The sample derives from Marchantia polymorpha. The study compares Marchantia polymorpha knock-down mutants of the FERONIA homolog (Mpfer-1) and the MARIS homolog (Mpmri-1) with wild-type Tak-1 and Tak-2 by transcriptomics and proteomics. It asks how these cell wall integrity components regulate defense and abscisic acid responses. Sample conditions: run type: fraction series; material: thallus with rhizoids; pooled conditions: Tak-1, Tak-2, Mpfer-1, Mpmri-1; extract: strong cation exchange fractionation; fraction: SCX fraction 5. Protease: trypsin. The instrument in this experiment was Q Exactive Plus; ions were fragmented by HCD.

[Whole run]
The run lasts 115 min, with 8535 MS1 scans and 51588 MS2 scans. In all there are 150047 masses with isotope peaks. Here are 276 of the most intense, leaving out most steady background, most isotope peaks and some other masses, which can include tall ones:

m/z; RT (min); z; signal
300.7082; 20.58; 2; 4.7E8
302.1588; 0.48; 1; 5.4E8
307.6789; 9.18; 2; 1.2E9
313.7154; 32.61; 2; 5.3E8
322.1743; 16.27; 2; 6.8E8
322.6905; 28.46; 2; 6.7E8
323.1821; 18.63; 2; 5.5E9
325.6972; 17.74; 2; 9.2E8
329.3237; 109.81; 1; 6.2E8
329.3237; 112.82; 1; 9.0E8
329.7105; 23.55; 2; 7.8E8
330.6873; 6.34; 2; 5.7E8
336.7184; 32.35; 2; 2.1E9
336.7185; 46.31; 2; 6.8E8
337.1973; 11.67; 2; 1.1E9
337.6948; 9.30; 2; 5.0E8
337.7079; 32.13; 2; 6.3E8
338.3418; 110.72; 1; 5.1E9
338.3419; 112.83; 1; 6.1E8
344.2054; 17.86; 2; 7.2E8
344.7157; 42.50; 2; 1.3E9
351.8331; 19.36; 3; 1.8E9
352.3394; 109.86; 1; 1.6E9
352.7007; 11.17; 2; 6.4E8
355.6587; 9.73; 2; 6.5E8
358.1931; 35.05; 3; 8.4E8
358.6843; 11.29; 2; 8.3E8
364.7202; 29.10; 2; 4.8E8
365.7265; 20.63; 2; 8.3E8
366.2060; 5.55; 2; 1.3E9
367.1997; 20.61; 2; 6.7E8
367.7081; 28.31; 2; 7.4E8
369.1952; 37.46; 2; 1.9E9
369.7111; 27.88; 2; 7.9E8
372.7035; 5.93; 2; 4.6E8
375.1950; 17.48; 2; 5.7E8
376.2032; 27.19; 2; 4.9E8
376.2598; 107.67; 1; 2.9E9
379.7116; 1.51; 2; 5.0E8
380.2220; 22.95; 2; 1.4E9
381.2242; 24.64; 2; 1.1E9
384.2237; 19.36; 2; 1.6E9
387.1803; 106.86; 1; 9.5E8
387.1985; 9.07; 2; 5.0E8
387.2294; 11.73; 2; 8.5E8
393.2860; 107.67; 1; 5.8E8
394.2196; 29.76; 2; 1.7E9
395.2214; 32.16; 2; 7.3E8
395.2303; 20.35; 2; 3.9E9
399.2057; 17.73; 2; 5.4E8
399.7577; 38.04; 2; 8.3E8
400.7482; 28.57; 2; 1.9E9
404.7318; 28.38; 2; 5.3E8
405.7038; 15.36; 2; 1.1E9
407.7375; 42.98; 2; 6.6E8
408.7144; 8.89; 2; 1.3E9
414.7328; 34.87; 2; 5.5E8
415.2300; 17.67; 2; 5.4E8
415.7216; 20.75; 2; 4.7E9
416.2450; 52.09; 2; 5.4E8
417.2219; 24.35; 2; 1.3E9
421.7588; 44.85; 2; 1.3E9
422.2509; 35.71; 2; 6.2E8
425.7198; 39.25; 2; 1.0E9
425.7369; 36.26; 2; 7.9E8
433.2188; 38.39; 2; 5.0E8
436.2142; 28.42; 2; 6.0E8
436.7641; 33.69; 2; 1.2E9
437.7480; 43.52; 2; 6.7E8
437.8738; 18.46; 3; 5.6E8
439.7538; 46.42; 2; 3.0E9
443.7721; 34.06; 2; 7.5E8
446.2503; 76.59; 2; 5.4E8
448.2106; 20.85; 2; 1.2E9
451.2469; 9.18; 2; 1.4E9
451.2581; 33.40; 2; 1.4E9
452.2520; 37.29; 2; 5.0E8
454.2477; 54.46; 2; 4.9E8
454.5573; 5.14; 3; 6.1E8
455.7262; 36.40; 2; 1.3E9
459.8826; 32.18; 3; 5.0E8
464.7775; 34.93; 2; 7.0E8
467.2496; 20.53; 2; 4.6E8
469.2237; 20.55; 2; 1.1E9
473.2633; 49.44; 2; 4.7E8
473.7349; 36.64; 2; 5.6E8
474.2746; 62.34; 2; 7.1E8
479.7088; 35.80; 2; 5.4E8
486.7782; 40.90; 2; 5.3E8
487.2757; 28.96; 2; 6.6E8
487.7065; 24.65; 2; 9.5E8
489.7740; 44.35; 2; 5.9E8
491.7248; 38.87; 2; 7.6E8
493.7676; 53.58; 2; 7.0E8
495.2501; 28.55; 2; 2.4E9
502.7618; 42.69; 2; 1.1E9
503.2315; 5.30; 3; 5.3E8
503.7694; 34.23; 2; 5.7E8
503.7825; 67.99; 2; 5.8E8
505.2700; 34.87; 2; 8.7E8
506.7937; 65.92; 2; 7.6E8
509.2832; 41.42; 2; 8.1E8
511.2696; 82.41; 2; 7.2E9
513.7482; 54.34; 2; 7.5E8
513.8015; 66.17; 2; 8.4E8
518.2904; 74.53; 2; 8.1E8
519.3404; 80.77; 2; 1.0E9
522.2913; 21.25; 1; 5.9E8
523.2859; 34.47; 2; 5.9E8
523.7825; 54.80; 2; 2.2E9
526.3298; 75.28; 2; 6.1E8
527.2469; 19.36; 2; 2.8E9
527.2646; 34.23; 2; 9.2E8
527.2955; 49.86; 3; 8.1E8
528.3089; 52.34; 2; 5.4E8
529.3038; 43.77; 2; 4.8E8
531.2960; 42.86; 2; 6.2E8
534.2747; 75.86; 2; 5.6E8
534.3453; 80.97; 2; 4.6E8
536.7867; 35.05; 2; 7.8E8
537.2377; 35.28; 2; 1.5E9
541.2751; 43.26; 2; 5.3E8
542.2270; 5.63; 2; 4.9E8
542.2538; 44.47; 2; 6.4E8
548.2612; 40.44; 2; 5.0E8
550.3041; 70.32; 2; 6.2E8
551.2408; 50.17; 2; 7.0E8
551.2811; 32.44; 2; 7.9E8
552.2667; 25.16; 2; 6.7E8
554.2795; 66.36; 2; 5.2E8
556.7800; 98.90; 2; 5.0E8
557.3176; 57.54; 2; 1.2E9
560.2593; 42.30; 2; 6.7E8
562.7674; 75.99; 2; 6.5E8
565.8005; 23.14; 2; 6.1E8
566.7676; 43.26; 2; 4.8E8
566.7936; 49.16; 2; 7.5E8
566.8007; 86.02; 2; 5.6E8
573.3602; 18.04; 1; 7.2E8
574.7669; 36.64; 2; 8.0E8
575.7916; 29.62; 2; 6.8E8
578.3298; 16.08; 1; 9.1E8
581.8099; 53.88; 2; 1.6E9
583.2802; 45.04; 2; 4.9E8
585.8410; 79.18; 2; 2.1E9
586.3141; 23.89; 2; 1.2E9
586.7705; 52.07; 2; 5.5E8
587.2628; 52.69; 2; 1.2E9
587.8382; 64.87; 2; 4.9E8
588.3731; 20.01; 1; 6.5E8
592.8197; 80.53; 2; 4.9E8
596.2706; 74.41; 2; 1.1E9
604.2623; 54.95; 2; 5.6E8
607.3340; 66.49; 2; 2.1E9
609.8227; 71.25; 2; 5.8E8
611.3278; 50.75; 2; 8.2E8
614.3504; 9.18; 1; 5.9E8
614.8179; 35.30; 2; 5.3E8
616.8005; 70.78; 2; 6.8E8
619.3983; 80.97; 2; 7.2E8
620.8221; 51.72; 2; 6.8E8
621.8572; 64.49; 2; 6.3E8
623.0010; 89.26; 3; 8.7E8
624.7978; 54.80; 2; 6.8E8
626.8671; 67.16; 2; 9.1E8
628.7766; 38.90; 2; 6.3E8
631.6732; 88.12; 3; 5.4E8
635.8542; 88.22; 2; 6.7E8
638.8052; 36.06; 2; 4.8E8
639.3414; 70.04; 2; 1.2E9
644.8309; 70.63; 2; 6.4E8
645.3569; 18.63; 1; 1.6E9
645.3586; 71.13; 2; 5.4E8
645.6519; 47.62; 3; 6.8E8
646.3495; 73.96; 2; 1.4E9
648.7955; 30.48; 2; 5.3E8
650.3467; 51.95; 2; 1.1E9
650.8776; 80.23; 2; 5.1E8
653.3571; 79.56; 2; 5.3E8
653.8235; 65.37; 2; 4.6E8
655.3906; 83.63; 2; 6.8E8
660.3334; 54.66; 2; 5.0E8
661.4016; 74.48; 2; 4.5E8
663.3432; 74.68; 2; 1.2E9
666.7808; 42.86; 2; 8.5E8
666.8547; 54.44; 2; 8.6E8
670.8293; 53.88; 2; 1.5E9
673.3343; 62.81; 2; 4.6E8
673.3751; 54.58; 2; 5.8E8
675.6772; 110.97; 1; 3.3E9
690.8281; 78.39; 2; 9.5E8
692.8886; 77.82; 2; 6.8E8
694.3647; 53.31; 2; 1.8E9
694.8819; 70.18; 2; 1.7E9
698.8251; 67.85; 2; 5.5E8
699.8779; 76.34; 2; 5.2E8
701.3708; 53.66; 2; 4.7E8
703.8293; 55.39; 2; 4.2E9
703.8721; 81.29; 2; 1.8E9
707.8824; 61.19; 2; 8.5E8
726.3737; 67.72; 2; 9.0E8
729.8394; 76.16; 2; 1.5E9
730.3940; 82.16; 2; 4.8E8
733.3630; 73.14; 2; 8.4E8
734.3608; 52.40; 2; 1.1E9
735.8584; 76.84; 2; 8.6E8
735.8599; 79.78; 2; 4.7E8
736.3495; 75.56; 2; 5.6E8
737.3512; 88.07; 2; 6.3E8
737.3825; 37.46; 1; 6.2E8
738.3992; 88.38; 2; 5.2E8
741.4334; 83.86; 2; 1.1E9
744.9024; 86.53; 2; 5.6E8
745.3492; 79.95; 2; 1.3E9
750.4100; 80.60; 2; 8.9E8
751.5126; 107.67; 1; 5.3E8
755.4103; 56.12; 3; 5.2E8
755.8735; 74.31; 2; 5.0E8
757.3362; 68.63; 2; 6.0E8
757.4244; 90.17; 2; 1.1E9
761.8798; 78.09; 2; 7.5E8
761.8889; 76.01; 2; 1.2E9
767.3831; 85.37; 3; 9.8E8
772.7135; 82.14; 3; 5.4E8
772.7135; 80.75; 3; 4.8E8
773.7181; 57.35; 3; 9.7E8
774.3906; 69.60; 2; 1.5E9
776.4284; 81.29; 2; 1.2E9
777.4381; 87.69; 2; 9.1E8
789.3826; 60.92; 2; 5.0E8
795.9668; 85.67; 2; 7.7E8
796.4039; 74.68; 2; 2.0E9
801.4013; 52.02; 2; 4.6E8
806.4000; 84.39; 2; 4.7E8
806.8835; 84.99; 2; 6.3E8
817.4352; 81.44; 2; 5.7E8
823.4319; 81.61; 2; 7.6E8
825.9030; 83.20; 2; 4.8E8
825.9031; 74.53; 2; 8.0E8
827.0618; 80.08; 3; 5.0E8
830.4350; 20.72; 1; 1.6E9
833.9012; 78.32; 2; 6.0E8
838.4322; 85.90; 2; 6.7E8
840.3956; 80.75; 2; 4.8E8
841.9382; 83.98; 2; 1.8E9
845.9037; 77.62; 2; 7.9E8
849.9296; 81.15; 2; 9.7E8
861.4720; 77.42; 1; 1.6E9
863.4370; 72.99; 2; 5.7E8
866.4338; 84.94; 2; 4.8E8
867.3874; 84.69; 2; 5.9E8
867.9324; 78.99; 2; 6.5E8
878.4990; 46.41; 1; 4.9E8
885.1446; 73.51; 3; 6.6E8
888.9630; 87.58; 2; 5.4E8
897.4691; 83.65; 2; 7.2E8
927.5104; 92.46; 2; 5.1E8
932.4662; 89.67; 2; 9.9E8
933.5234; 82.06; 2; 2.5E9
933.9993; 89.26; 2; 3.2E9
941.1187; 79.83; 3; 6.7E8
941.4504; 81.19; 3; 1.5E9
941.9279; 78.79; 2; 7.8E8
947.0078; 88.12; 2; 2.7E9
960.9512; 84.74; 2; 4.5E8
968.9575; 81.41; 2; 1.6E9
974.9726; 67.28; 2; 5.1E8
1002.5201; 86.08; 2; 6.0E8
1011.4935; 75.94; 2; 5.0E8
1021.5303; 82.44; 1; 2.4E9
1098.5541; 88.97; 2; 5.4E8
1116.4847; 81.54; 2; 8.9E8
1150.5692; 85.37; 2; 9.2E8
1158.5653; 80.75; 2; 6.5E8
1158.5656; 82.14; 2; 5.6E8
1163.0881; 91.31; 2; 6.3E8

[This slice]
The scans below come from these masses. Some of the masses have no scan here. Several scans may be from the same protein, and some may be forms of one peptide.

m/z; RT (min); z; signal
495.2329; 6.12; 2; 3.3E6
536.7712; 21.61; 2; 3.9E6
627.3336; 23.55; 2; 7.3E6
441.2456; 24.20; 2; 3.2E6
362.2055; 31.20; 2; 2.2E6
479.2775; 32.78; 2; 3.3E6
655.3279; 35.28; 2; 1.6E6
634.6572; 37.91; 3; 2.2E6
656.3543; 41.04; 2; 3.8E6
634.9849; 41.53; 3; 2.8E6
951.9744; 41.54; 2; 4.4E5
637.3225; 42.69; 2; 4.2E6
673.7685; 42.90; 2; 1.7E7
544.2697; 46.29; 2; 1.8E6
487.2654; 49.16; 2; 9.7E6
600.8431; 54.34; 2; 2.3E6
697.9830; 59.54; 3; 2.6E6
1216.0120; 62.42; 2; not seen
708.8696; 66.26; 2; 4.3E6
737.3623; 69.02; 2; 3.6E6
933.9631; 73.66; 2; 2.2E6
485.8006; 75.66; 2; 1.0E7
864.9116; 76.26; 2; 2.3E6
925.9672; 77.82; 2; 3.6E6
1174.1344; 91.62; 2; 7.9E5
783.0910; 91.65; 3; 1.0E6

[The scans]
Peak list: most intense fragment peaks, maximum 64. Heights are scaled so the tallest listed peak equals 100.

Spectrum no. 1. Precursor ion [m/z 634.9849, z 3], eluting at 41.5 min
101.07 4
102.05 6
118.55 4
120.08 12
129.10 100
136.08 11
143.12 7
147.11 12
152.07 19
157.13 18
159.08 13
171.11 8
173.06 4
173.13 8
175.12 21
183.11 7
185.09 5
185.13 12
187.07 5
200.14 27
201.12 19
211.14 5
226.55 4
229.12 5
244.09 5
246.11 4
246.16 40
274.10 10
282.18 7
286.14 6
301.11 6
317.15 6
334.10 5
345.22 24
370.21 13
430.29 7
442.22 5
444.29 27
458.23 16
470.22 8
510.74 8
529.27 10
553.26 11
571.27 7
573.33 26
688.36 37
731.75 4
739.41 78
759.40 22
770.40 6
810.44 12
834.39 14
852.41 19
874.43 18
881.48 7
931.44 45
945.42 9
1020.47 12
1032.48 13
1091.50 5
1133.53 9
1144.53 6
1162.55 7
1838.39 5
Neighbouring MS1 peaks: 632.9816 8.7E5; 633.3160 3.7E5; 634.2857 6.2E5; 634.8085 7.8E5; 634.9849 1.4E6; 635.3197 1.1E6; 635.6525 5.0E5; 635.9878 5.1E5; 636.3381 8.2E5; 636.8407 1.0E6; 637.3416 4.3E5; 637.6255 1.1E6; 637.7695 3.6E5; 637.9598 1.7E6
Interpretation: AKPN(deam)GTVTTTGDADEVVAR
Chance of being right: 85%
Protein: Protein kinase domain-containing protein (AXG93_3271s1050, A0A176VPD0)
Annotated peaks:
ion	m/z
y1	175.12
y2	246.16
y3	345.22
y4	444.29
y5	573.33
y6	688.36
y7	759.40
y8	874.43
y9	931.44
y10	1032.48
y11	1133.53
y17++	852.41
b2	200.14
b8	770.40
b2-NH3	183.11
b6-NH3	553.26
int(GDA)	244.09
int(N(deam)GT)	274.10
int(PN(deam)GTV)	470.22
int(PN(deam)GTVT)	571.27
imm(E)	102.05

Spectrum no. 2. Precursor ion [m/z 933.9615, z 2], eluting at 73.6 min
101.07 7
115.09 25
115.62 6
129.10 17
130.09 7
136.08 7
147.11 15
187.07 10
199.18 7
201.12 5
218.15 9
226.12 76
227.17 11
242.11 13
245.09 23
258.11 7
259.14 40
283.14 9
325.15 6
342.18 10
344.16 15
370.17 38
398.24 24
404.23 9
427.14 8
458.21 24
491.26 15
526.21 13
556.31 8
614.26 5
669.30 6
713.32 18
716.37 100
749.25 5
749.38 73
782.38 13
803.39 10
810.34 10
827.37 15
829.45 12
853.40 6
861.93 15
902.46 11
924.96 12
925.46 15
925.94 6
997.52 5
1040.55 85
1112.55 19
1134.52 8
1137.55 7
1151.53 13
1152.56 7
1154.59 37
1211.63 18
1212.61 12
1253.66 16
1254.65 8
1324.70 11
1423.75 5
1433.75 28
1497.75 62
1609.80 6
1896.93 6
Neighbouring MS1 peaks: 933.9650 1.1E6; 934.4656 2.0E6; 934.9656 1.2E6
Interpretation: SGPQPM(ox)VNPNLPGASWAK
Chance of being right: 99%
Protein: Protein kinase domain-containing protein (AXG93_3271s1050, A0A176VPD0)
Annotated peaks:
ion	m/z
y1	147.11
y2	218.15
y3	404.23
y4	491.26
y7	716.37
y8	829.45
y10	1040.55
y11	1154.59
y12	1253.66
y14	1497.75
y14++	749.38
y16++	861.93
b3	242.11
b4	370.17
b6	614.26
b7	713.32
b8	827.37
y1-H2O	129.10
y1-NH3	130.09
y2-NH3	201.12
y14-CH4SO	1433.75
b8-NH3	810.34
b11-NH3	1134.52
a4	342.18
parent-H2O++	924.96
int(PQ)	226.12
int(PM(ox))	245.09
int(GPQ)	283.14
int(PM(ox)V)	344.16
int(PM(ox)VN)	458.21
int(PM(ox)VNPN)	669.30
imm(Q)	101.07
parent-H2O++ 13C	925.46

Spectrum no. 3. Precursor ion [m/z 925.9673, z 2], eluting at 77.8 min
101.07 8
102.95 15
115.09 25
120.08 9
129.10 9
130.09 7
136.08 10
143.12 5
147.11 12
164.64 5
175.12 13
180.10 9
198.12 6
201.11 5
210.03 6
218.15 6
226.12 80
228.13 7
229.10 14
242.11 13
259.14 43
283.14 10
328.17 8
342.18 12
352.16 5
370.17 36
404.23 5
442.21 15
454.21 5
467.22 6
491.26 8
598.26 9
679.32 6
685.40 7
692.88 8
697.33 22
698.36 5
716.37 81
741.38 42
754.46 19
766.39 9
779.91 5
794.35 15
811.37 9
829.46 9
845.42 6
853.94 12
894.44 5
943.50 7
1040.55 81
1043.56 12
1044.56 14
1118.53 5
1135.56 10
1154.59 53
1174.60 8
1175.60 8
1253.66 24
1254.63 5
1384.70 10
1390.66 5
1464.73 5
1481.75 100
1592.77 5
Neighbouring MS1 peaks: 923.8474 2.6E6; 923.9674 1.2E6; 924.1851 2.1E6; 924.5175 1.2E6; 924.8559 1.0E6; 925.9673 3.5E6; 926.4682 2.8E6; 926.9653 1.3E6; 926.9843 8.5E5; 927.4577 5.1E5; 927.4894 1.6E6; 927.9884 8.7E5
Relative to scan 2, the neutral mass is about 15.99 Da lighter. The peaks in common include that scan's y2, y3, y4, y7, y8, y10, y11 and y12. Moved by the same mass, divided by the ion's charge: scan 2's b6 to 598.26, b7 to 697.33, b8 to 811.37, y14 to 1481.75, y14++ to 741.38.
Interpretation: SGPQPMVNPNLPGASWAK
Chance of being right: 99%
Protein: Protein kinase domain-containing protein (AXG93_3271s1050, A0A176VPD0)
Annotated peaks:
ion	m/z
y1	147.11
y2	218.15
y3	404.23
y4	491.26
y7	716.37
y8	829.46
y9	943.50
y10	1040.55
y11	1154.59
y12	1253.66
y13	1384.70
y14	1481.75
y14++	741.38
y16++	853.94
b3	242.11
b4	370.17
b5	467.22
b6	598.26
b7	697.33
b8	811.37
b11	1135.56
y1-H2O	129.10
y1-NH3	130.09
y7-H2O	698.36
y14-NH3	1464.73
y15-NH3	1592.77
y16-NH3++	845.42
b4-H2O	352.16
b7-H2O	679.32
b8-NH3	794.35
b11-NH3	1118.53
a4	342.18
int(PQ-CO)	198.12
int(PM-CO)	201.11
int(PQ)	226.12
int(NL)	228.13
int(PM)	229.10
int(GPQ)	283.14
int(PMV)	328.17
int(PMVN)	442.21
int(PQPM)	454.21
imm(Q)	101.07

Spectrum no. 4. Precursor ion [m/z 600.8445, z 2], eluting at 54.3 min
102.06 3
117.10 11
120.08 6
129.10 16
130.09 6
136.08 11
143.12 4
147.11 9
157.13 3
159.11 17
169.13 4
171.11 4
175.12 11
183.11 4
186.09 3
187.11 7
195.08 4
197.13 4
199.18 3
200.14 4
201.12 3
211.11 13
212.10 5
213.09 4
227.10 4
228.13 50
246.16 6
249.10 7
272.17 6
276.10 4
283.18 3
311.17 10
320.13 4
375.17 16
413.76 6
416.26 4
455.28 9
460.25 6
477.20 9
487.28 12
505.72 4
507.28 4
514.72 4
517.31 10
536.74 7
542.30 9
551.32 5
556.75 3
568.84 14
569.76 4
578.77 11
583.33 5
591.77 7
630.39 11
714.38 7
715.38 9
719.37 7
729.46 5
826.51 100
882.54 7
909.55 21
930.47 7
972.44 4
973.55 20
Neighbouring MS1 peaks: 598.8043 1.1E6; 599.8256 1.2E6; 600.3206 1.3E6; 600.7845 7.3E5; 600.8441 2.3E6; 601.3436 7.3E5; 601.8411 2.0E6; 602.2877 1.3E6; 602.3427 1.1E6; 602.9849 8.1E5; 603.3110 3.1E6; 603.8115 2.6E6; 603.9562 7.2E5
Interpretation: VQM(ox)PVLTAVAR
Chance of being right: 99%
Protein: Glycerol-3-phosphate dehydrogenase [NAD(+)] (AXG93_1877s1070, A0A176VRQ6)
Annotated peaks:
ion	m/z
y1	175.12
y2	246.16
y4	416.26
y5	517.31
y6	630.39
y7	729.46
y8	826.51
y8++	413.76
y9	973.55
y9++	487.28
b2	228.13
b3	375.17
y9-CH4SO	909.55
y9-CH4SO++	455.28
y10-H2O++	542.30
b2-NH3	211.11
b3-CH4SO	311.17
a2	200.14
parent-CH4SO++	568.84
int(AV-CO)	143.12
int(PV-CO)	169.13
int(AV)	171.11
int(PV)	197.13
int(QM(ox))	276.10

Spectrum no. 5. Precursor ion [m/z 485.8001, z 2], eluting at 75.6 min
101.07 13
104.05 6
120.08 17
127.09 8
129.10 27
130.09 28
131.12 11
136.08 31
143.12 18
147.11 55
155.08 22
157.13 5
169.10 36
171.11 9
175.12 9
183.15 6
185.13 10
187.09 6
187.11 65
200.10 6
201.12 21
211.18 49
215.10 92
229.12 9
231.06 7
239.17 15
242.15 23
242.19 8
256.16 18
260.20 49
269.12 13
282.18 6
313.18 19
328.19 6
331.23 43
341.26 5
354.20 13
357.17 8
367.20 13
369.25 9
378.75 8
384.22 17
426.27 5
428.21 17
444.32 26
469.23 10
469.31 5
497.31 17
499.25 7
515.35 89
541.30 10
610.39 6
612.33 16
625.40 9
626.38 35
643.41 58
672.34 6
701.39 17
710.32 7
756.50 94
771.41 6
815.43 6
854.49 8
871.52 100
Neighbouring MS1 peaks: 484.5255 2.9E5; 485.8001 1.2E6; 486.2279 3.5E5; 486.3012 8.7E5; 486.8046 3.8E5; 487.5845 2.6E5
Interpretation: VDLQALALK
Chance of being right: 99%
Protein: Transcription elongation factor SPT5 (Mp_5g05240, A0AAF6BF57)
Annotated peaks:
ion	m/z
y1	147.11
y2	260.20
y3	331.23
y4	444.32
y5	515.35
y6	643.41
y7	756.50
y7++	378.75
y8	871.52
b2	215.10
b3	328.19
y1-H2O	129.10
y1-NH3	130.09
y2-H2O	242.19
y6-NH3	626.38
y8-NH3	854.49
a2	187.11
int(AL-CO)	157.13
int(AL)	185.13
int(QA)	200.10
int(DL-CO)	201.12
int(DL)	229.12
int(LQ)	242.15
int(ALA)	256.16
int(LQA)	313.18
int(DLQ)	357.17
int(ALAL)	369.25
int(QALA)	384.22
int(LQAL)	426.27
int(DLQA)	428.21
imm(Q)	101.07

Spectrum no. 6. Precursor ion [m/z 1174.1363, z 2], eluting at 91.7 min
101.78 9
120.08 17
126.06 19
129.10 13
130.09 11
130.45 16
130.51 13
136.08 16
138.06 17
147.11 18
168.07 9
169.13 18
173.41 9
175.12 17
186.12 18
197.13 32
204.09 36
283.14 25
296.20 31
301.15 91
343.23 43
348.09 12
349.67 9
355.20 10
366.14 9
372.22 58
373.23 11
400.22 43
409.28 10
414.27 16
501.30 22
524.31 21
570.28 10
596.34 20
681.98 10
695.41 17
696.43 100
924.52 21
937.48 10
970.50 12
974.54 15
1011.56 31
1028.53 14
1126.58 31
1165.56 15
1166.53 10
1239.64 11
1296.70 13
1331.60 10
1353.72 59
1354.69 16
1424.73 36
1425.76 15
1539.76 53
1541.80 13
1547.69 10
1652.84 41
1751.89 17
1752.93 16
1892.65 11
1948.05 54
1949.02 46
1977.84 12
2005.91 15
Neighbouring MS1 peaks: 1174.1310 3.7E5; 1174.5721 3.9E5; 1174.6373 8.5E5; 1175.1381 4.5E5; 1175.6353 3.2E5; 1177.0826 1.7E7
Interpretation: VSNVPVVLDAGGIDSPMPPELLK
Chance of being right: 99%
Protein: Ribokinase (AXG93_2442s1030, A0A176VCF2)
Annotated peaks:
ion	m/z
y1	147.11
y6	696.43
y8	924.52
y9	1011.56
y10	1126.58
y12	1296.70
y13	1353.72
y14	1424.73
y15	1539.76
y16	1652.84
y19	1948.05
y19++	974.54
b3	301.15
b4	400.22
b6	596.34
b7	695.41
y1-H2O	129.10
y1-NH3	130.09
b3-H2O	283.14
a4	372.22
int(VP-CO)	169.13
int(VP)	197.13
int(VPV)	296.20
int(PVVL)	409.28
int(PVVLD)	524.31

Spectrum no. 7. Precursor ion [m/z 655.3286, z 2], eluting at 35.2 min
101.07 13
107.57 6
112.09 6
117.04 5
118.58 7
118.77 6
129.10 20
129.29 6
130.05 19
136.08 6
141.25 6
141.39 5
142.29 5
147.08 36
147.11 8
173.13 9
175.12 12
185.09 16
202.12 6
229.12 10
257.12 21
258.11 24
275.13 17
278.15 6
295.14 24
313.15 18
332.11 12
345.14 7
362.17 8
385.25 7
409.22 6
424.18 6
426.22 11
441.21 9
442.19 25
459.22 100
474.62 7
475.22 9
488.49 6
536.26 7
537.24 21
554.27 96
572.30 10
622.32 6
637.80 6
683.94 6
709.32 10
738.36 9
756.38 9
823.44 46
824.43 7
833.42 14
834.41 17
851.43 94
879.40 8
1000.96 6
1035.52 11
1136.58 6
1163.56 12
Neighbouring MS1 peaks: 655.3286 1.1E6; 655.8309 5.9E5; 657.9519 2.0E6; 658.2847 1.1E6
Interpretation: QRGPDPSLPSQQ
Chance of being right: 99%
Protein: uroporphyrinogen-III C-methyltransferase (Mp_4g05350, A0AAF6B6L7)
Annotated peaks:
ion	m/z
y1	147.08
y2	275.13
y3	362.17
y4	459.22
y5	572.30
y7	756.38
b5	554.27
b7	738.36
b8	851.43
b8++	426.22
b10	1035.52
y1-NH3	130.05
y2-H2O	257.12
y2-NH3	258.11
y3-NH3	345.14
y4-H2O	441.21
y4-NH3	442.19
b5-H2O	536.26
b5-NH3	537.24
b8-H2O	833.42
b8-NH3	834.41
a1	101.07
a8	823.44
int(PS)	185.09
int(PSQ-H2O)	295.14
int(PSQ)	313.15
imm(R-NH3)	112.09

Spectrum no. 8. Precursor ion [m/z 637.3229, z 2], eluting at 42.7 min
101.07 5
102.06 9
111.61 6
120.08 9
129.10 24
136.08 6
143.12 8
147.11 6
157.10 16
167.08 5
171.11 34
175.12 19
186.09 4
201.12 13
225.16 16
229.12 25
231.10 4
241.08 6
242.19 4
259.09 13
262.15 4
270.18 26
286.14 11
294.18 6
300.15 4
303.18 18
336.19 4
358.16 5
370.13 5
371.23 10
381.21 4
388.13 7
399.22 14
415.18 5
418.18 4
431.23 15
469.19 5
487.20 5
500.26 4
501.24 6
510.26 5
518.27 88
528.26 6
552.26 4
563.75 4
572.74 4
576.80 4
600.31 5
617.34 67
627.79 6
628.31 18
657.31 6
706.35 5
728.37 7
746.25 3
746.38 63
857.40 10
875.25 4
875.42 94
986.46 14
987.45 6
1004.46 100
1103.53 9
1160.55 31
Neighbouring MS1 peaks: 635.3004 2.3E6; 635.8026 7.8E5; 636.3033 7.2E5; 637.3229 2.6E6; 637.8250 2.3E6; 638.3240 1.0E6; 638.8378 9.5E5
Interpretation: LGVEEEVSQQR
Chance of being right: 99%
Protein: Pre-mRNA polyadenylation factor Fip1 domain-containing protein (Mp_5g14310, A0AAF6BIA1)
Annotated peaks:
ion	m/z
y1	175.12
y2	303.18
y3	431.23
y4	518.27
y5	617.34
y6	746.38
y7	875.42
y8	1004.46
y9	1103.53
y9++	552.26
y10	1160.55
b2	171.11
b3	270.18
b4	399.22
b5	528.26
b6	657.31
y4-NH3	501.24
y5-NH3	600.31
y6-H2O	728.37
y7-H2O	857.40
y8-H2O	986.46
b4-H2O	381.21
b5-H2O	510.26
a2	143.12
a3	242.19
a4	371.23
int(GV-CO)	129.10
int(GV)	157.10
int(VE-CO)	201.12
int(VE)	229.12
int(EE-CO)	231.10
int(EE-H2O)	241.08
int(EE)	259.09
int(GVE)	286.14
int(VEE)	358.16
int(EEE-H2O)	370.13
int(EEE)	388.13
int(GVEE)	415.18
int(VEEE)	487.20
imm(Q)	101.07
imm(E)	102.06

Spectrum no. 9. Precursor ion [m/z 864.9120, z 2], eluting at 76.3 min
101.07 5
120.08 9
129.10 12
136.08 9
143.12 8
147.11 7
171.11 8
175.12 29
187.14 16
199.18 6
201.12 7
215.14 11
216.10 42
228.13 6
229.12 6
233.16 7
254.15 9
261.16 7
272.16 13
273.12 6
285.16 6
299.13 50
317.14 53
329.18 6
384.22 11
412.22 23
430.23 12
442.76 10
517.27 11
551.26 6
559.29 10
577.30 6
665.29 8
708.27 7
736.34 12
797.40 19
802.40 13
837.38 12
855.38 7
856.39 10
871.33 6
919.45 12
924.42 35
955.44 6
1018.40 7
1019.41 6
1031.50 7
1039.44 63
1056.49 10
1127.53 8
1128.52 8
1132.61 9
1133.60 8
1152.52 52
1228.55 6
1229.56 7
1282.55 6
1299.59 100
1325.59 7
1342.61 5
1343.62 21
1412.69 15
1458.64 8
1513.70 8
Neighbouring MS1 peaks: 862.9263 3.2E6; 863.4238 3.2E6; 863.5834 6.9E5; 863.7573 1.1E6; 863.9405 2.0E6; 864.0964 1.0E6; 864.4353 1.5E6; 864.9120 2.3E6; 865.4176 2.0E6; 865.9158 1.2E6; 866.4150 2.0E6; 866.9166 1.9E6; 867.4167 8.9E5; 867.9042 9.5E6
Interpretation: TNTIFIDSTANNFDR
Chance of being right: 99%
Protein: a variant or close relative of Peroxidase (Mp_5g12110, A0AAF6BHI2)
Annotated peaks:
ion	m/z
y1	175.12
y4	551.26
y5	665.29
y6	736.34
y7	837.38
y8	924.42
y9	1039.44
y10	1152.52
y11	1299.59
y12	1412.69
b2	216.10
b3	317.14
b4	430.23
b5	577.30
y2-NH3	273.12
b3-H2O	299.13
b4-H2O	412.22
b5-H2O	559.29
parent-NH3++	856.39
int(TI-CO)	187.14
int(ID-CO)	201.12
int(TI)	215.14
int(ID)	229.12
int(IF-CO)	233.16
int(IF)	261.16
int(NTI)	329.18
imm(F)	120.08

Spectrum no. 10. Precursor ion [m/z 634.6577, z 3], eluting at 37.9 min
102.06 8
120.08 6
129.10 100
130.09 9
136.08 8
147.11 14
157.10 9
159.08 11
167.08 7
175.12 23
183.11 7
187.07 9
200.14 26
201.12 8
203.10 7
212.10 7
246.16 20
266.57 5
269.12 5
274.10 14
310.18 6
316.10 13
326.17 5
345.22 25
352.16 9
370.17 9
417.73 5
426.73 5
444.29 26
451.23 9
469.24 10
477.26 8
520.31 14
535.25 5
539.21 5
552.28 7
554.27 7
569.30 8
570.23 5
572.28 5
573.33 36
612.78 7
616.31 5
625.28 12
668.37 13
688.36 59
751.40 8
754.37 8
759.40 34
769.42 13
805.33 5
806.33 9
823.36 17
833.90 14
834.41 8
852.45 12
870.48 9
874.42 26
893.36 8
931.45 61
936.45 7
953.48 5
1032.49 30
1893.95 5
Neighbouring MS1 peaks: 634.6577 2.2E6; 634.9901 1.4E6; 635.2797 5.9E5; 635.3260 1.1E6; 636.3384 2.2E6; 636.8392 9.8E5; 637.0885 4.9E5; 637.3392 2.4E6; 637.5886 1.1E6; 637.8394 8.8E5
Relative to scan 1, this peptide measures about 0.98 Da lighter. Shared peaks include that scan's y3, y4, y5, y6, y7, y8, y9 and y10. Moved by the same mass: scan 1's b8 to 769.42.
Interpretation: AKPNGTVTTTGDADEVVAR
Chance of being right: 95%
Protein: Protein kinase domain-containing protein (AXG93_3271s1050, A0A176VPD0)
Annotated peaks:
ion	m/z
y1	175.12
y2	246.16
y3	345.22
y4	444.29
y5	573.33
y6	688.36
y7	759.40
y8	874.42
y9	931.45
y10	1032.49
b2	200.14
b6	569.30
b7	668.37
b8	769.42
b9	870.48
b12++	572.28
b2-NH3	183.11
b5-NH3	451.23
b6-NH3	552.28
b7-NH3++	326.17
b8-H2O	751.40
b9-H2O	852.45
b9-H2O++	426.73
b10-H2O++	477.26
int(GT)	159.08
int(DA)	187.07
int(TV)	201.12
int(TT)	203.10
int(PN)	212.10
int(PNG)	269.12
int(TGD)	274.10
int(PNGT)	370.17
int(PNGTV)	469.24
imm(E)	102.06

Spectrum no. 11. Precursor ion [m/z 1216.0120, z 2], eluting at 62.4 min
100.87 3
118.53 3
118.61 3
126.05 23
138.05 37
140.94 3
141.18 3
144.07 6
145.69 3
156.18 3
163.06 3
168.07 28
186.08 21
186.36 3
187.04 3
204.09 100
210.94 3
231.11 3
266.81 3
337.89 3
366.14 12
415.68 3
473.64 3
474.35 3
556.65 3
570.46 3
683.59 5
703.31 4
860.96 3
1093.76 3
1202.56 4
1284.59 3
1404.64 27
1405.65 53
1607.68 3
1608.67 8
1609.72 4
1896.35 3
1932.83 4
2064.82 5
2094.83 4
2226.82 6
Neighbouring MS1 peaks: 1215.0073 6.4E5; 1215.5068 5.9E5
Interpretation: unidentified

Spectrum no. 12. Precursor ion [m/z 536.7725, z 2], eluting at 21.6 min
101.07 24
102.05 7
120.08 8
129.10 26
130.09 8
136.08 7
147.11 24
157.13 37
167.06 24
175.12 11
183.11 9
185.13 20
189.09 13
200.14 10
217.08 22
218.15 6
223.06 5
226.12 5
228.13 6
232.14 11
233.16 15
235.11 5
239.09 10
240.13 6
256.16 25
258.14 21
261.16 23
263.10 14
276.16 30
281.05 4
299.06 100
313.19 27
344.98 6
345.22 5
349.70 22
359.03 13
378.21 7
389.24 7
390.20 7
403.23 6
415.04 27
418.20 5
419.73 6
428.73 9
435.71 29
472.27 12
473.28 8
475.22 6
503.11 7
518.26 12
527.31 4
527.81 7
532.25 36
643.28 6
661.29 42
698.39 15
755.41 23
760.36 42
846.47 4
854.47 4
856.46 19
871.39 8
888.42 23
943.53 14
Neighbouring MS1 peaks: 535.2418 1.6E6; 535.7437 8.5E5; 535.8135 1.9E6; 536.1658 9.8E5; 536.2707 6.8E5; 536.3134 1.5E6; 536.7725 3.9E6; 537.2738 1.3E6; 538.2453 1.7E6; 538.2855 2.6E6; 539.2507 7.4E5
Interpretation: AIQVEGGGGER
Chance of being right: 99%
Protein: Pre-mRNA polyadenylation factor Fip1 domain-containing protein (Mp_5g14310, A0AAF6BIA1)
Annotated peaks:
ion	m/z
y1	175.12
y4	418.20
y5	475.22
y6	532.25
y7	661.29
y8	760.36
y9	888.42
b2	185.13
b3	313.19
y7-H2O	643.28
y9-NH3	871.39
y9-H2O++	435.71
a2	157.13
imm(Q)	101.07
imm(E)	102.05

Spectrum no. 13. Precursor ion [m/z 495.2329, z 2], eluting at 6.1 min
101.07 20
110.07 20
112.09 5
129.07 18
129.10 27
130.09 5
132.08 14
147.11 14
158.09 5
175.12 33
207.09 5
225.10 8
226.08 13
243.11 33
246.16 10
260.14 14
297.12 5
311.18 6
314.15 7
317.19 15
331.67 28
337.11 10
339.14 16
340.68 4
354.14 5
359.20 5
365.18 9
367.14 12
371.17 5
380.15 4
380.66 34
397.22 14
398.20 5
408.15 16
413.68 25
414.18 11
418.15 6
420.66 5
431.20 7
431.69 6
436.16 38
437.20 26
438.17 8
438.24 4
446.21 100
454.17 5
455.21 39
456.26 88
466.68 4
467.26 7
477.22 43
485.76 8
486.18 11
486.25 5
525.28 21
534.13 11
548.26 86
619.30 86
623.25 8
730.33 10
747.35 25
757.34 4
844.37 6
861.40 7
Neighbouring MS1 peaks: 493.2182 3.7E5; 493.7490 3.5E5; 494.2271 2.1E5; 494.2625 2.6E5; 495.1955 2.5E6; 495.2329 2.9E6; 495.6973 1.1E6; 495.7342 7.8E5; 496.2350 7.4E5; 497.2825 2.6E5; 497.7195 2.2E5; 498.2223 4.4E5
Interpretation: GANQAAC(cam)AAR
Chance of being right: 99%
Protein: Ribokinase (AXG93_2442s1030, A0A176VCF2)
Annotated peaks:
ion	m/z
y1	175.12
y2	246.16
y3	317.19
y4	477.22
y5	548.26
y6	619.30
y7	747.35
y8	861.40
y8++	431.20
b2	129.07
b3	243.11
b4	371.17
y1-NH3	158.09
y7-NH3	730.33
y8-NH3	844.37
b3-H2O	225.10
b3-NH3	226.08
b4-NH3	354.14
a2	101.07
int(ANQ)	314.15
imm(R-NH3)	112.09

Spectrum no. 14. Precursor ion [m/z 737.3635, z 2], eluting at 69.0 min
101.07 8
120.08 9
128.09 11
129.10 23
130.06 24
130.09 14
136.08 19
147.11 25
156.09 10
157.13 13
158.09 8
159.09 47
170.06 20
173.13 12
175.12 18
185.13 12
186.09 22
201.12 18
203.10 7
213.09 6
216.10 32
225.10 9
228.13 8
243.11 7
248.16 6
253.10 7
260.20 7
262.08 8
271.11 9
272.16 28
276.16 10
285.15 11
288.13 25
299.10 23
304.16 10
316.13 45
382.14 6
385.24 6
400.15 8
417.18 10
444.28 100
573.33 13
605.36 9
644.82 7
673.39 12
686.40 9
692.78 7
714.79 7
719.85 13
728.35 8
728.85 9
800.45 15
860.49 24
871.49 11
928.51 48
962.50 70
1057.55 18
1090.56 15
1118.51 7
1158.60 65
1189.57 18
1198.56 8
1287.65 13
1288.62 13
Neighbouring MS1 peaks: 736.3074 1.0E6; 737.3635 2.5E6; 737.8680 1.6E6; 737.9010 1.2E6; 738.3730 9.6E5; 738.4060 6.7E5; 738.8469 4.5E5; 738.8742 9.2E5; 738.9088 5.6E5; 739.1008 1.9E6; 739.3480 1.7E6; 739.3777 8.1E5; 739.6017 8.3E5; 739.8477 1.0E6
Interpretation: WETEGANLEPSLK
Chance of being right: 99%
Protein: KNTC1 first ARM-repeats domain-containing protein (AXG93_163s1080, A0A176VC43)
Annotated peaks:
ion	m/z
y1	147.11
y2	260.20
y4	444.28
y5	573.33
y6	686.40
y7	800.45
y8	871.49
y9	928.51
y10	1057.55
y11	1158.60
y12	1287.65
b2	316.13
b3	417.18
y1-H2O	129.10
y1-NH3	130.09
a2	288.13
parent-H2O++	728.35
parent-NH3++	728.85
int(AN-CO)	158.09
int(SL-CO)	173.13
int(AN)	186.09
int(SL)	201.12
int(NL)	228.13
imm(W)	159.09

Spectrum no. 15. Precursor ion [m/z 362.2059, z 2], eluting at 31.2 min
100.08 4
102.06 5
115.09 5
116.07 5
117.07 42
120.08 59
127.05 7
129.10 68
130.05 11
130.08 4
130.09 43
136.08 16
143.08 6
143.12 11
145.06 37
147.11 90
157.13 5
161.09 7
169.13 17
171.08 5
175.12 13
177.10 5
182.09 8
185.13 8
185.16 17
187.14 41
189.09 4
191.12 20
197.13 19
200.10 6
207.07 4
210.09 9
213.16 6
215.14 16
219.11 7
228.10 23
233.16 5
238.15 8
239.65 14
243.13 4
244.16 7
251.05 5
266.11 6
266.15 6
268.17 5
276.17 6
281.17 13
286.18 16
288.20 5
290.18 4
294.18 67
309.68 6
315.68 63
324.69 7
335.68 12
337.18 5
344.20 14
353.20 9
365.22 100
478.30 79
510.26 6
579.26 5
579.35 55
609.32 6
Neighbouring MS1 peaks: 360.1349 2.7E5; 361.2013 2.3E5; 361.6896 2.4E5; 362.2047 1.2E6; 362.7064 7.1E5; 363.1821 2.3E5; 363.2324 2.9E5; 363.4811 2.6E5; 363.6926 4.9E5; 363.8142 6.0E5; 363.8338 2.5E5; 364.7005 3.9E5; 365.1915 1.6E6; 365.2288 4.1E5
Interpretation: GSTLAFK
Chance of being right: 80%
Protein: Transcription elongation factor SPT5 (Mp_5g05240, A0AAF6BF57), if the peptide is right
Annotated peaks:
ion	m/z
y1	147.11
y2	294.18
y3	365.22
y4	478.30
y4++	239.65
y5	579.35
y5++	290.18
b2	145.06
y1-H2O	129.10
y1-NH3	130.09
y2-H2O	276.17
y5-H2O++	281.17
y6-H2O++	324.69
b2-H2O	127.05
b3-H2O	228.10
a2	117.07
parent-H2O++	353.20
int(LA-CO)	157.13
int(ST-CO)	161.09
int(ST-H2O)	171.08
int(LA)	185.13
int(TL-CO)	187.14
int(ST)	189.09
int(AF-CO)	191.12
int(TL-H2O)	197.13
int(TL)	215.14
int(AF)	219.11
int(TLA-H2O)	268.17
int(TLA)	286.18
imm(F)	120.08

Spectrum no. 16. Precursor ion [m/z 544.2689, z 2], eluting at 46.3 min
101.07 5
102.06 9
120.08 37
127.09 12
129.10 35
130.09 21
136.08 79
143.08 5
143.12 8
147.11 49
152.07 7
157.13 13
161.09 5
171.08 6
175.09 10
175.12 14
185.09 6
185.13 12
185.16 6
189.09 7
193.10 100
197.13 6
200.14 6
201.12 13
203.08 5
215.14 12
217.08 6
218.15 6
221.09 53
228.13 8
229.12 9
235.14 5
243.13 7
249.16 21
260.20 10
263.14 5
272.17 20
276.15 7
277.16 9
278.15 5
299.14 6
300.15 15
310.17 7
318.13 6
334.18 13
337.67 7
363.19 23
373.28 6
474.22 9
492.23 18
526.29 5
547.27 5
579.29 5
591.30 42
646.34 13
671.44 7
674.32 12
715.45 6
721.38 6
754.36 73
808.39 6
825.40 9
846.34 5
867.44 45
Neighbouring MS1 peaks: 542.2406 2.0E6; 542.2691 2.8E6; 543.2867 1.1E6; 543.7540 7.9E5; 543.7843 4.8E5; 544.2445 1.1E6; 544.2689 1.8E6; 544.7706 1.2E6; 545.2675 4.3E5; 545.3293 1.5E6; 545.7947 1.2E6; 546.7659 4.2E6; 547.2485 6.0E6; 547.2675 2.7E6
Interpretation: GYLYVESEK
Chance of being right: 99%
Protein: Transcription elongation factor SPT5 (Mp_5g05240, A0AAF6BF57)
Annotated peaks:
ion	m/z
y1	147.11
y2	276.15
y3	363.19
y4	492.23
y5	591.30
y6	754.36
y7	867.44
b2	221.09
b3	334.18
y1-H2O	129.10
y1-NH3	130.09
y4-H2O	474.22
b2-H2O	203.08
a2	193.10
int(ES-CO)	189.09
int(VE-CO)	201.12
int(ES)	217.08
int(VE)	229.12
int(YV-CO)	235.14
int(YL-CO)	249.16
int(YV)	263.14
int(YL)	277.16
imm(E)	102.06
imm(Y)	136.08

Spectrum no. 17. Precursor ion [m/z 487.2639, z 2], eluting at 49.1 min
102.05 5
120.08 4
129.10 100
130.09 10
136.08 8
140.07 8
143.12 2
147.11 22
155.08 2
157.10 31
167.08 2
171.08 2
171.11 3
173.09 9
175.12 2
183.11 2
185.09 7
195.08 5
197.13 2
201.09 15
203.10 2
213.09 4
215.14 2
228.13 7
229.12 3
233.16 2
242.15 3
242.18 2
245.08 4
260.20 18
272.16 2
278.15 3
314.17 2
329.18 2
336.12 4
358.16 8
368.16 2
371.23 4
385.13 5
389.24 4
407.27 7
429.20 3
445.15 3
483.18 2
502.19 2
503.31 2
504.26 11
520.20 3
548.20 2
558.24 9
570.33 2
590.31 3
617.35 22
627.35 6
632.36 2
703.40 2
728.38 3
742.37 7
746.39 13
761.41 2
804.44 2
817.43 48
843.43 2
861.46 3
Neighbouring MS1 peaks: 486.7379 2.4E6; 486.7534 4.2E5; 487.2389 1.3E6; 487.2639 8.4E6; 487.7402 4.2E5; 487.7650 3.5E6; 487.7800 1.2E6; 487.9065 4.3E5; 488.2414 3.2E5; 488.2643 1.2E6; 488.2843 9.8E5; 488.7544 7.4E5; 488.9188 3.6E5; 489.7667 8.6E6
Interpretation: GVAEIDEIK
Chance of being right: 99%
Protein: Peroxidase (Mp_5g12110, A0AAF6BHI2)
Annotated peaks:
ion	m/z
y1	147.11
y2	260.20
y3	389.24
y4	504.26
y5	617.35
y6	746.39
y7	817.43
b2	157.10
b3	228.13
y1-NH3	130.09
y2-H2O	242.18
y3-H2O	371.23
y6-H2O	728.38
a2	129.10
int(VA-CO)	143.12
int(VA)	171.11
int(AE-CO)	173.09
int(AE)	201.09
int(ID)	229.12
int(DE)	245.08
int(AEI)	314.17
int(EID)	358.16
int(AEID)	429.20
imm(E)	102.05
Probable second peptide in the scan: ETDGYFIK [z=2] - y3 407.27, y4 570.33, y5 627.35, y6 742.37

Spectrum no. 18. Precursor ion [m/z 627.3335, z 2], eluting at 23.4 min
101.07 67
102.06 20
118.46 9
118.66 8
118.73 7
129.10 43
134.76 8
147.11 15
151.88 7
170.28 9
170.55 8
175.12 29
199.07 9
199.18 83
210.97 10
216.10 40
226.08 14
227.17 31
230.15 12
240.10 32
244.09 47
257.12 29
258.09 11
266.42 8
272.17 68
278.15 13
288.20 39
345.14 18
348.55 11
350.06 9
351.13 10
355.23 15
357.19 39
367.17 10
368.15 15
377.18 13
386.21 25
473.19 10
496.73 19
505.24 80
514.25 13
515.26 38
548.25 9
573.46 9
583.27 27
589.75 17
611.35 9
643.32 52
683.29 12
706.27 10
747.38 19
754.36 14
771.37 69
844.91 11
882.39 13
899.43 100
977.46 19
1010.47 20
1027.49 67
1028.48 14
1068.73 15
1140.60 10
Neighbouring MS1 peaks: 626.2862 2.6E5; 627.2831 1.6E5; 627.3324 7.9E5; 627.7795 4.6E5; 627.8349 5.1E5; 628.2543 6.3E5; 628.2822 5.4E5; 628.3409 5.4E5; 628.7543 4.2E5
Interpretation: LLQQQQENPR
Chance of being right: 99%
Protein: Protein kinase domain-containing protein (AXG93_3271s1050, A0A176VPD0)
Annotated peaks:
ion	m/z
y1	175.12
y2	272.17
y3	386.21
y4	515.26
y5	643.32
y6	771.37
y7	899.43
y8	1027.49
y8++	514.25
b2	227.17
b3	355.23
b5	611.35
y6-H2O++	377.18
y8-NH3	1010.47
y8-H2O++	505.24
a2	199.18
int(EN-CO)	216.10
int(EN-H2O)	226.08
int(EN)	244.09
int(QQ)	257.12
imm(Q)	101.07
imm(E)	102.06

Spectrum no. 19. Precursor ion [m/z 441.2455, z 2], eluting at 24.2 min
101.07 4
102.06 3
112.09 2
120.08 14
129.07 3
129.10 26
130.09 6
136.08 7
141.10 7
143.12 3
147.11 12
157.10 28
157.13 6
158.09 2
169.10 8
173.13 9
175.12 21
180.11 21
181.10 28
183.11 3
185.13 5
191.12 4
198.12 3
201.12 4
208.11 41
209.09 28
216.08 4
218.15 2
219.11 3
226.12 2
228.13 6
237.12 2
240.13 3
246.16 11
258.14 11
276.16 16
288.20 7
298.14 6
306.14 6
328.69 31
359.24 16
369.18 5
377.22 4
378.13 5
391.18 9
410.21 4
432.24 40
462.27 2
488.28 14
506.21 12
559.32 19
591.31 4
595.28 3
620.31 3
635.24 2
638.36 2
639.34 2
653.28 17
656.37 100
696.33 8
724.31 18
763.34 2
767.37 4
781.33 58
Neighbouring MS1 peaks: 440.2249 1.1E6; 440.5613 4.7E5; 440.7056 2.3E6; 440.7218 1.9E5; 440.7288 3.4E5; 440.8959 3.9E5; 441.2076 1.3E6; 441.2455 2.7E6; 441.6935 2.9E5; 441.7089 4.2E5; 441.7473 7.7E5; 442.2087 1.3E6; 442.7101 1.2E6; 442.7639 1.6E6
Interpretation: QPPAEALR
Chance of being right: 99%
Protein: Ribokinase (AXG93_2442s1030, A0A176VCF2)
Annotated peaks:
ion	m/z
y1	175.12
y2	288.20
y3	359.24
y4	488.28
y5	559.32
y6	656.37
y6++	328.69
y7++	377.22
b2	226.12
y1-NH3	158.09
y6-H2O	638.36
y6-NH3	639.34
b2-H2O	208.11
b2-NH3	209.09
b3-NH3	306.14
a1	101.07
a2	198.12
parent-H2O++	432.24
int(PA-CO)	141.10
int(AL-CO)	157.13
int(PA)	169.10
int(AL)	185.13
int(PAE)	298.14
int(PAEA)	369.18
imm(E)	102.06
imm(R-NH3)	112.09
Probable second peptide in the scan: VGAFDDEK [z=2] - y1 147.11, b2 157.10, b3 228.13, y2 276.16, y3 391.18, y4 506.21, y5 653.28, y6 724.31, y7 781.33

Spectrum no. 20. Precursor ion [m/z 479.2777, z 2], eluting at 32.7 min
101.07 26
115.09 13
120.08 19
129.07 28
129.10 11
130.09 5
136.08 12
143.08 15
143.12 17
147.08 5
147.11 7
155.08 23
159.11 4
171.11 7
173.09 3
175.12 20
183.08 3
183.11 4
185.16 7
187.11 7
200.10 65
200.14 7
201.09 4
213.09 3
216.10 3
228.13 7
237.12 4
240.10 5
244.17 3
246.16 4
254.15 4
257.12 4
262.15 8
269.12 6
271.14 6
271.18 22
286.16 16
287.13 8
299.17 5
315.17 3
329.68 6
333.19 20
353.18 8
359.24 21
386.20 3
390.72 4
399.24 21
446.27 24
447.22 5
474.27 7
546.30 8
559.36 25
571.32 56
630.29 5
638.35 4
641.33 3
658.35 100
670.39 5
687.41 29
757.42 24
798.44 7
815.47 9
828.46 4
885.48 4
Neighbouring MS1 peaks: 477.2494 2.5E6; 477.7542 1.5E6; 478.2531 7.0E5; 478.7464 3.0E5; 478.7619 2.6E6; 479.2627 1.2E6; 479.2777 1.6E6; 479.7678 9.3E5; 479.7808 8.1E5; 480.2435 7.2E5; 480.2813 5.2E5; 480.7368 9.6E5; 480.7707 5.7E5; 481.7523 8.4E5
Interpretation: AAQQLLASR
Chance of being right: 99%
Protein: Glycerol-3-phosphate dehydrogenase [NAD(+)] (AXG93_1877s1070, A0A176VRQ6)
Annotated peaks:
ion	m/z
y1	175.12
y2	262.15
y3	333.19
y4	446.27
y5	559.36
y6	687.41
y7	815.47
b2	143.08
b3	271.14
y5-H2O++	271.18
y6-NH3	670.39
y7-NH3	798.44
y7-H2O++	399.24
a2	115.09
imm(Q)	101.07

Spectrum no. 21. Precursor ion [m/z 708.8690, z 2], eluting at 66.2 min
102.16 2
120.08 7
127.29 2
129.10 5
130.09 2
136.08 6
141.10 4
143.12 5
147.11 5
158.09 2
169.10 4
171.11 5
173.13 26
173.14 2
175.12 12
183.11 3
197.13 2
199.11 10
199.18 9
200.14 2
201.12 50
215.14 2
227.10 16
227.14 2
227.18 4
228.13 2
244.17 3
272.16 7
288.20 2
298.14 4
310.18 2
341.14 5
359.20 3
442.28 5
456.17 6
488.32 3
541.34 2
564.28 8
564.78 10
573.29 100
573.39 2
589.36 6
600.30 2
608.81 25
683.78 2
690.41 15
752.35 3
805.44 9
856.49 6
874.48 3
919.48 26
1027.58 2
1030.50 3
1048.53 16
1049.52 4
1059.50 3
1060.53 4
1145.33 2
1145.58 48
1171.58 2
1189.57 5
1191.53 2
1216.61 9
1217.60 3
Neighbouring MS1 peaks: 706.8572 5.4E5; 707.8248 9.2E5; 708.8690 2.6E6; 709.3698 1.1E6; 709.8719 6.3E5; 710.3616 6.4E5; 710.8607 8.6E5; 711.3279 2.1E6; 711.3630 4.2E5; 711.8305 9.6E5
Interpretation: SLAPENDTTSLLR
Chance of being right: 99%
Protein: Pre-mRNA polyadenylation factor Fip1 domain-containing protein (Mp_5g14310, A0AAF6BIA1)
Annotated peaks:
ion	m/z
y1	175.12
y2	288.20
y4	488.32
y5	589.36
y6	690.41
y7	805.44
y8	919.48
y9	1048.53
y10	1145.58
y10++	573.29
y11	1216.61
y11++	608.81
b2	201.12
b3	272.16
y1-NH3	158.09
y10-H2O++	564.28
y10-NH3++	564.78
y11-NH3++	600.30
b2-H2O	183.11
a2	173.13
a3	244.17
int(AP-CO)	141.10
int(AP)	169.10
int(PE-CO)	199.11
int(LL-CO)	199.18
int(PE)	227.10
int(LL)	227.18
int(APE)	298.14
int(PEN)	341.14
int(PEND)	456.17

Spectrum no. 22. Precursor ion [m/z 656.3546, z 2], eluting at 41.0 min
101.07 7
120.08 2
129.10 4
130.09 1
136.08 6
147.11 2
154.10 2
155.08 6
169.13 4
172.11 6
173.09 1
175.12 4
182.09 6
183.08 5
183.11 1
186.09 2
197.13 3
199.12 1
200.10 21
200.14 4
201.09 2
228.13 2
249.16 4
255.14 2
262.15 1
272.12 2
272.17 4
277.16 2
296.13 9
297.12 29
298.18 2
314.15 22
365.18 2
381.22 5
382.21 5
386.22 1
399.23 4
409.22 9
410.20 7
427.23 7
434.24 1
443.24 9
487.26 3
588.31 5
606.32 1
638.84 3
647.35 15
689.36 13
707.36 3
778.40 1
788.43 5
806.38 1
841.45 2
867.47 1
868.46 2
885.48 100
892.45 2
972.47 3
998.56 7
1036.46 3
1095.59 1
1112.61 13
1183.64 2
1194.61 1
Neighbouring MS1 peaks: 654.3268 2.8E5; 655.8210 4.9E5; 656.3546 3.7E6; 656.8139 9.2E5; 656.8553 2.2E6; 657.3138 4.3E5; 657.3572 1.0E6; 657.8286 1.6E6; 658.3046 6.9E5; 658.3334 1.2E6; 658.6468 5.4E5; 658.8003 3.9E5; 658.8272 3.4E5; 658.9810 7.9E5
Interpretation: QANLPVTTTNPR
Chance of being right: 99%
Protein: Protein kinase domain-containing protein (AXG93_3271s1050, A0A176VPD0)
Annotated peaks:
ion	m/z
y1	175.12
y2	272.17
y3	386.22
y4	487.26
y5	588.31
y6	689.36
y7	788.43
y8	885.48
y8++	443.24
y9	998.56
y10	1112.61
y11	1183.64
b2	200.10
b3	314.15
b4	427.23
y2-NH3	255.14
y8-H2O	867.47
y8-H2O++	434.24
b2-H2O	182.09
b2-NH3	183.08
b3-H2O	296.13
b3-NH3	297.12
b4-H2O	409.22
b4-NH3	410.20
b6-NH3	606.32
b7-NH3	707.36
a1	101.07
a2	172.11
a4	399.23
parent-H2O++	647.35
int(PV-CO)	169.13
int(AN)	186.09
int(PV)	197.13
int(NL-CO)	200.14
int(NL)	228.13
int(PVT)	298.18

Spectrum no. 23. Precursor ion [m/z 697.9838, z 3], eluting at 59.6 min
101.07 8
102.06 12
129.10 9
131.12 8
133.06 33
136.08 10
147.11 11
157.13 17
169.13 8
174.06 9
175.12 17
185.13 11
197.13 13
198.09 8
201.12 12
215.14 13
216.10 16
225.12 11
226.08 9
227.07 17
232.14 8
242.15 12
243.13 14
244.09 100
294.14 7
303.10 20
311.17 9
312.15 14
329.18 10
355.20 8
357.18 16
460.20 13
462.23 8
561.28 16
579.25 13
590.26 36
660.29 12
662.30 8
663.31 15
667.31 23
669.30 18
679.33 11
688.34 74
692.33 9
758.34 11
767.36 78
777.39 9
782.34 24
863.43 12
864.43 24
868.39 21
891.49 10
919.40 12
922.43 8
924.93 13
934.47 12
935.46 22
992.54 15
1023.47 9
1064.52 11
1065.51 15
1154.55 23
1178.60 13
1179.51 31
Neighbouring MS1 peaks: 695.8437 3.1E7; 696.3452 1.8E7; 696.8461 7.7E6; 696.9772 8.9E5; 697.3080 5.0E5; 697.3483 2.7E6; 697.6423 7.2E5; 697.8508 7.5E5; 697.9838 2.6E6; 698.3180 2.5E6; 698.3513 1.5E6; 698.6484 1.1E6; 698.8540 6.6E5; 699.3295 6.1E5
Interpretation: DQLSDPVGTPYHN(deam)GGGASYR
Chance of being right: 90%
Protein: Transcription elongation factor SPT5 (Mp_5g05240, A0AAF6BF57)
Annotated peaks:
ion	m/z
y1	175.12
y7	667.31
y8	782.34
y9	919.40
y9++	460.20
y11	1179.51
y11++	590.26
y13++	669.30
y15++	767.36
y17++	868.39
y18++	924.93
b2	244.09
b3	357.18
y13-H2O++	660.29
y15-H2O++	758.34
b2-H2O	226.08
b2-NH3	227.07
a2	216.10
a3	329.18
int(PV-CO)	169.13
int(PV)	197.13
int(LS)	201.12
int(QL)	242.15
int(PVGT)	355.20
imm(Q)	101.07
imm(Y)	136.08

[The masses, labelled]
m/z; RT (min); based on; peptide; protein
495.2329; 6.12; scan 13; GANQAAC(cam)AAR; Ribokinase (A0A176VCF2)
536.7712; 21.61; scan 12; AIQVEGGGGER; Pre-mRNA polyadenylation factor Fip1 domain-containing protein (A0AAF6BIA1)
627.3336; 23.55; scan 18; LLQQQQENPR; Protein kinase domain-containing protein (A0A176VPD0)
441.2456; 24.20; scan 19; QPPAEALR; Ribokinase (A0A176VCF2)
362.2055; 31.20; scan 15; GSTLAFK (uncertain); Transcription elongation factor SPT5 (A0AAF6BF57), if the peptide is right
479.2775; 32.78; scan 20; AAQQLLASR; Glycerol-3-phosphate dehydrogenase [NAD(+)] (A0A176VRQ6)
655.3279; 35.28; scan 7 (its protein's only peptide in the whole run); QRGPDPSLPSQQ; uroporphyrinogen-III C-methyltransferase (A0AAF6B6L7) (rests on one peptide)
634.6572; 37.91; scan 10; AKPNGTVTTTGDADEVVAR; Protein kinase domain-containing protein (A0A176VPD0)
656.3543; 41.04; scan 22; QANLPVTTTNPR; Protein kinase domain-containing protein (A0A176VPD0)
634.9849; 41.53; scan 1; AKPN(deam)GTVTTTGDADEVVAR; Protein kinase domain-containing protein (A0A176VPD0)
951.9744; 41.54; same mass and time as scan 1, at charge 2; AKPN(deam)GTVTTTGDADEVVAR; Protein kinase domain-containing protein (A0A176VPD0)
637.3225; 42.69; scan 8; LGVEEEVSQQR; Pre-mRNA polyadenylation factor Fip1 domain-containing protein (A0AAF6BIA1)
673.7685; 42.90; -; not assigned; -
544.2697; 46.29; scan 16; GYLYVESEK; Transcription elongation factor SPT5 (A0AAF6BF57)
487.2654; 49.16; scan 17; GVAEIDEIK; Peroxidase (A0AAF6BHI2)
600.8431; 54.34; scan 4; VQM(ox)PVLTAVAR; Glycerol-3-phosphate dehydrogenase [NAD(+)] (A0A176VRQ6)
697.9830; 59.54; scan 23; DQLSDPVGTPYHN(deam)GGGASYR; Transcription elongation factor SPT5 (A0AAF6BF57)
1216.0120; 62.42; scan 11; not assigned; -
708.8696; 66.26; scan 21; SLAPENDTTSLLR; Pre-mRNA polyadenylation factor Fip1 domain-containing protein (A0AAF6BIA1)
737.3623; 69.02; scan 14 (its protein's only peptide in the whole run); WETEGANLEPSLK; KNTC1 first ARM-repeats domain-containing protein (A0A176VC43) (rests on one peptide)
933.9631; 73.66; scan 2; SGPQPM(ox)VNPNLPGASWAK; Protein kinase domain-containing protein (A0A176VPD0)
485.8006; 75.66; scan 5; VDLQALALK; Transcription elongation factor SPT5 (A0AAF6BF57)
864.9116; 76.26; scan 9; TNTIFIDSTANNFDR; a variant or close relative of Peroxidase (A0AAF6BHI2)
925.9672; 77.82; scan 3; SGPQPMVNPNLPGASWAK; Protein kinase domain-containing protein (A0A176VPD0)
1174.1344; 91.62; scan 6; VSNVPVVLDAGGIDSPMPPELLK; Ribokinase (A0A176VCF2)
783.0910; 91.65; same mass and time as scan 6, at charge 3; VSNVPVVLDAGGIDSPMPPELLK; Ribokinase (A0A176VCF2)

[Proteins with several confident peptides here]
- Scans 1, 2, 3, 10, 18 and 22: 4 peptides of Protein kinase domain-containing protein (AXG93_3271s1050, A0A176VPD0). These scans cover residues 22-33, 65-83, 88-97 and 594-611 of its 913 residues.
- Scans 4 and 20: 2 peptides of Glycerol-3-phosphate dehydrogenase [NAD(+)] (AXG93_1877s1070, A0A176VRQ6). These scans cover residues 437-445 and 572-582 of its 606 residues.
- Scans 5, 16 and 23: 3 peptides of Transcription elongation factor SPT5 (Mp_5g05240, A0AAF6BF57). These scans cover residues 222-230, 308-316 and 768-787 of its 1075 residues. Scan 15 may belong here too.
- Scans 6, 13 and 19: 3 peptides of Ribokinase (AXG93_2442s1030, A0A176VCF2). These scans cover residues 49-58, 168-190 and 282-289 of its 384 residues.
- Scans 8, 12 and 21: 3 peptides of Pre-mRNA polyadenylation factor Fip1 domain-containing protein (Mp_5g14310, A0AAF6BIA1). These scans cover residues 193-205, 602-612 and 963-973 of its 1487 residues.
- Scans 9 and 17: 2 peptides of Peroxidase (Mp_5g12110, A0AAF6BHI2) or of its close relatives.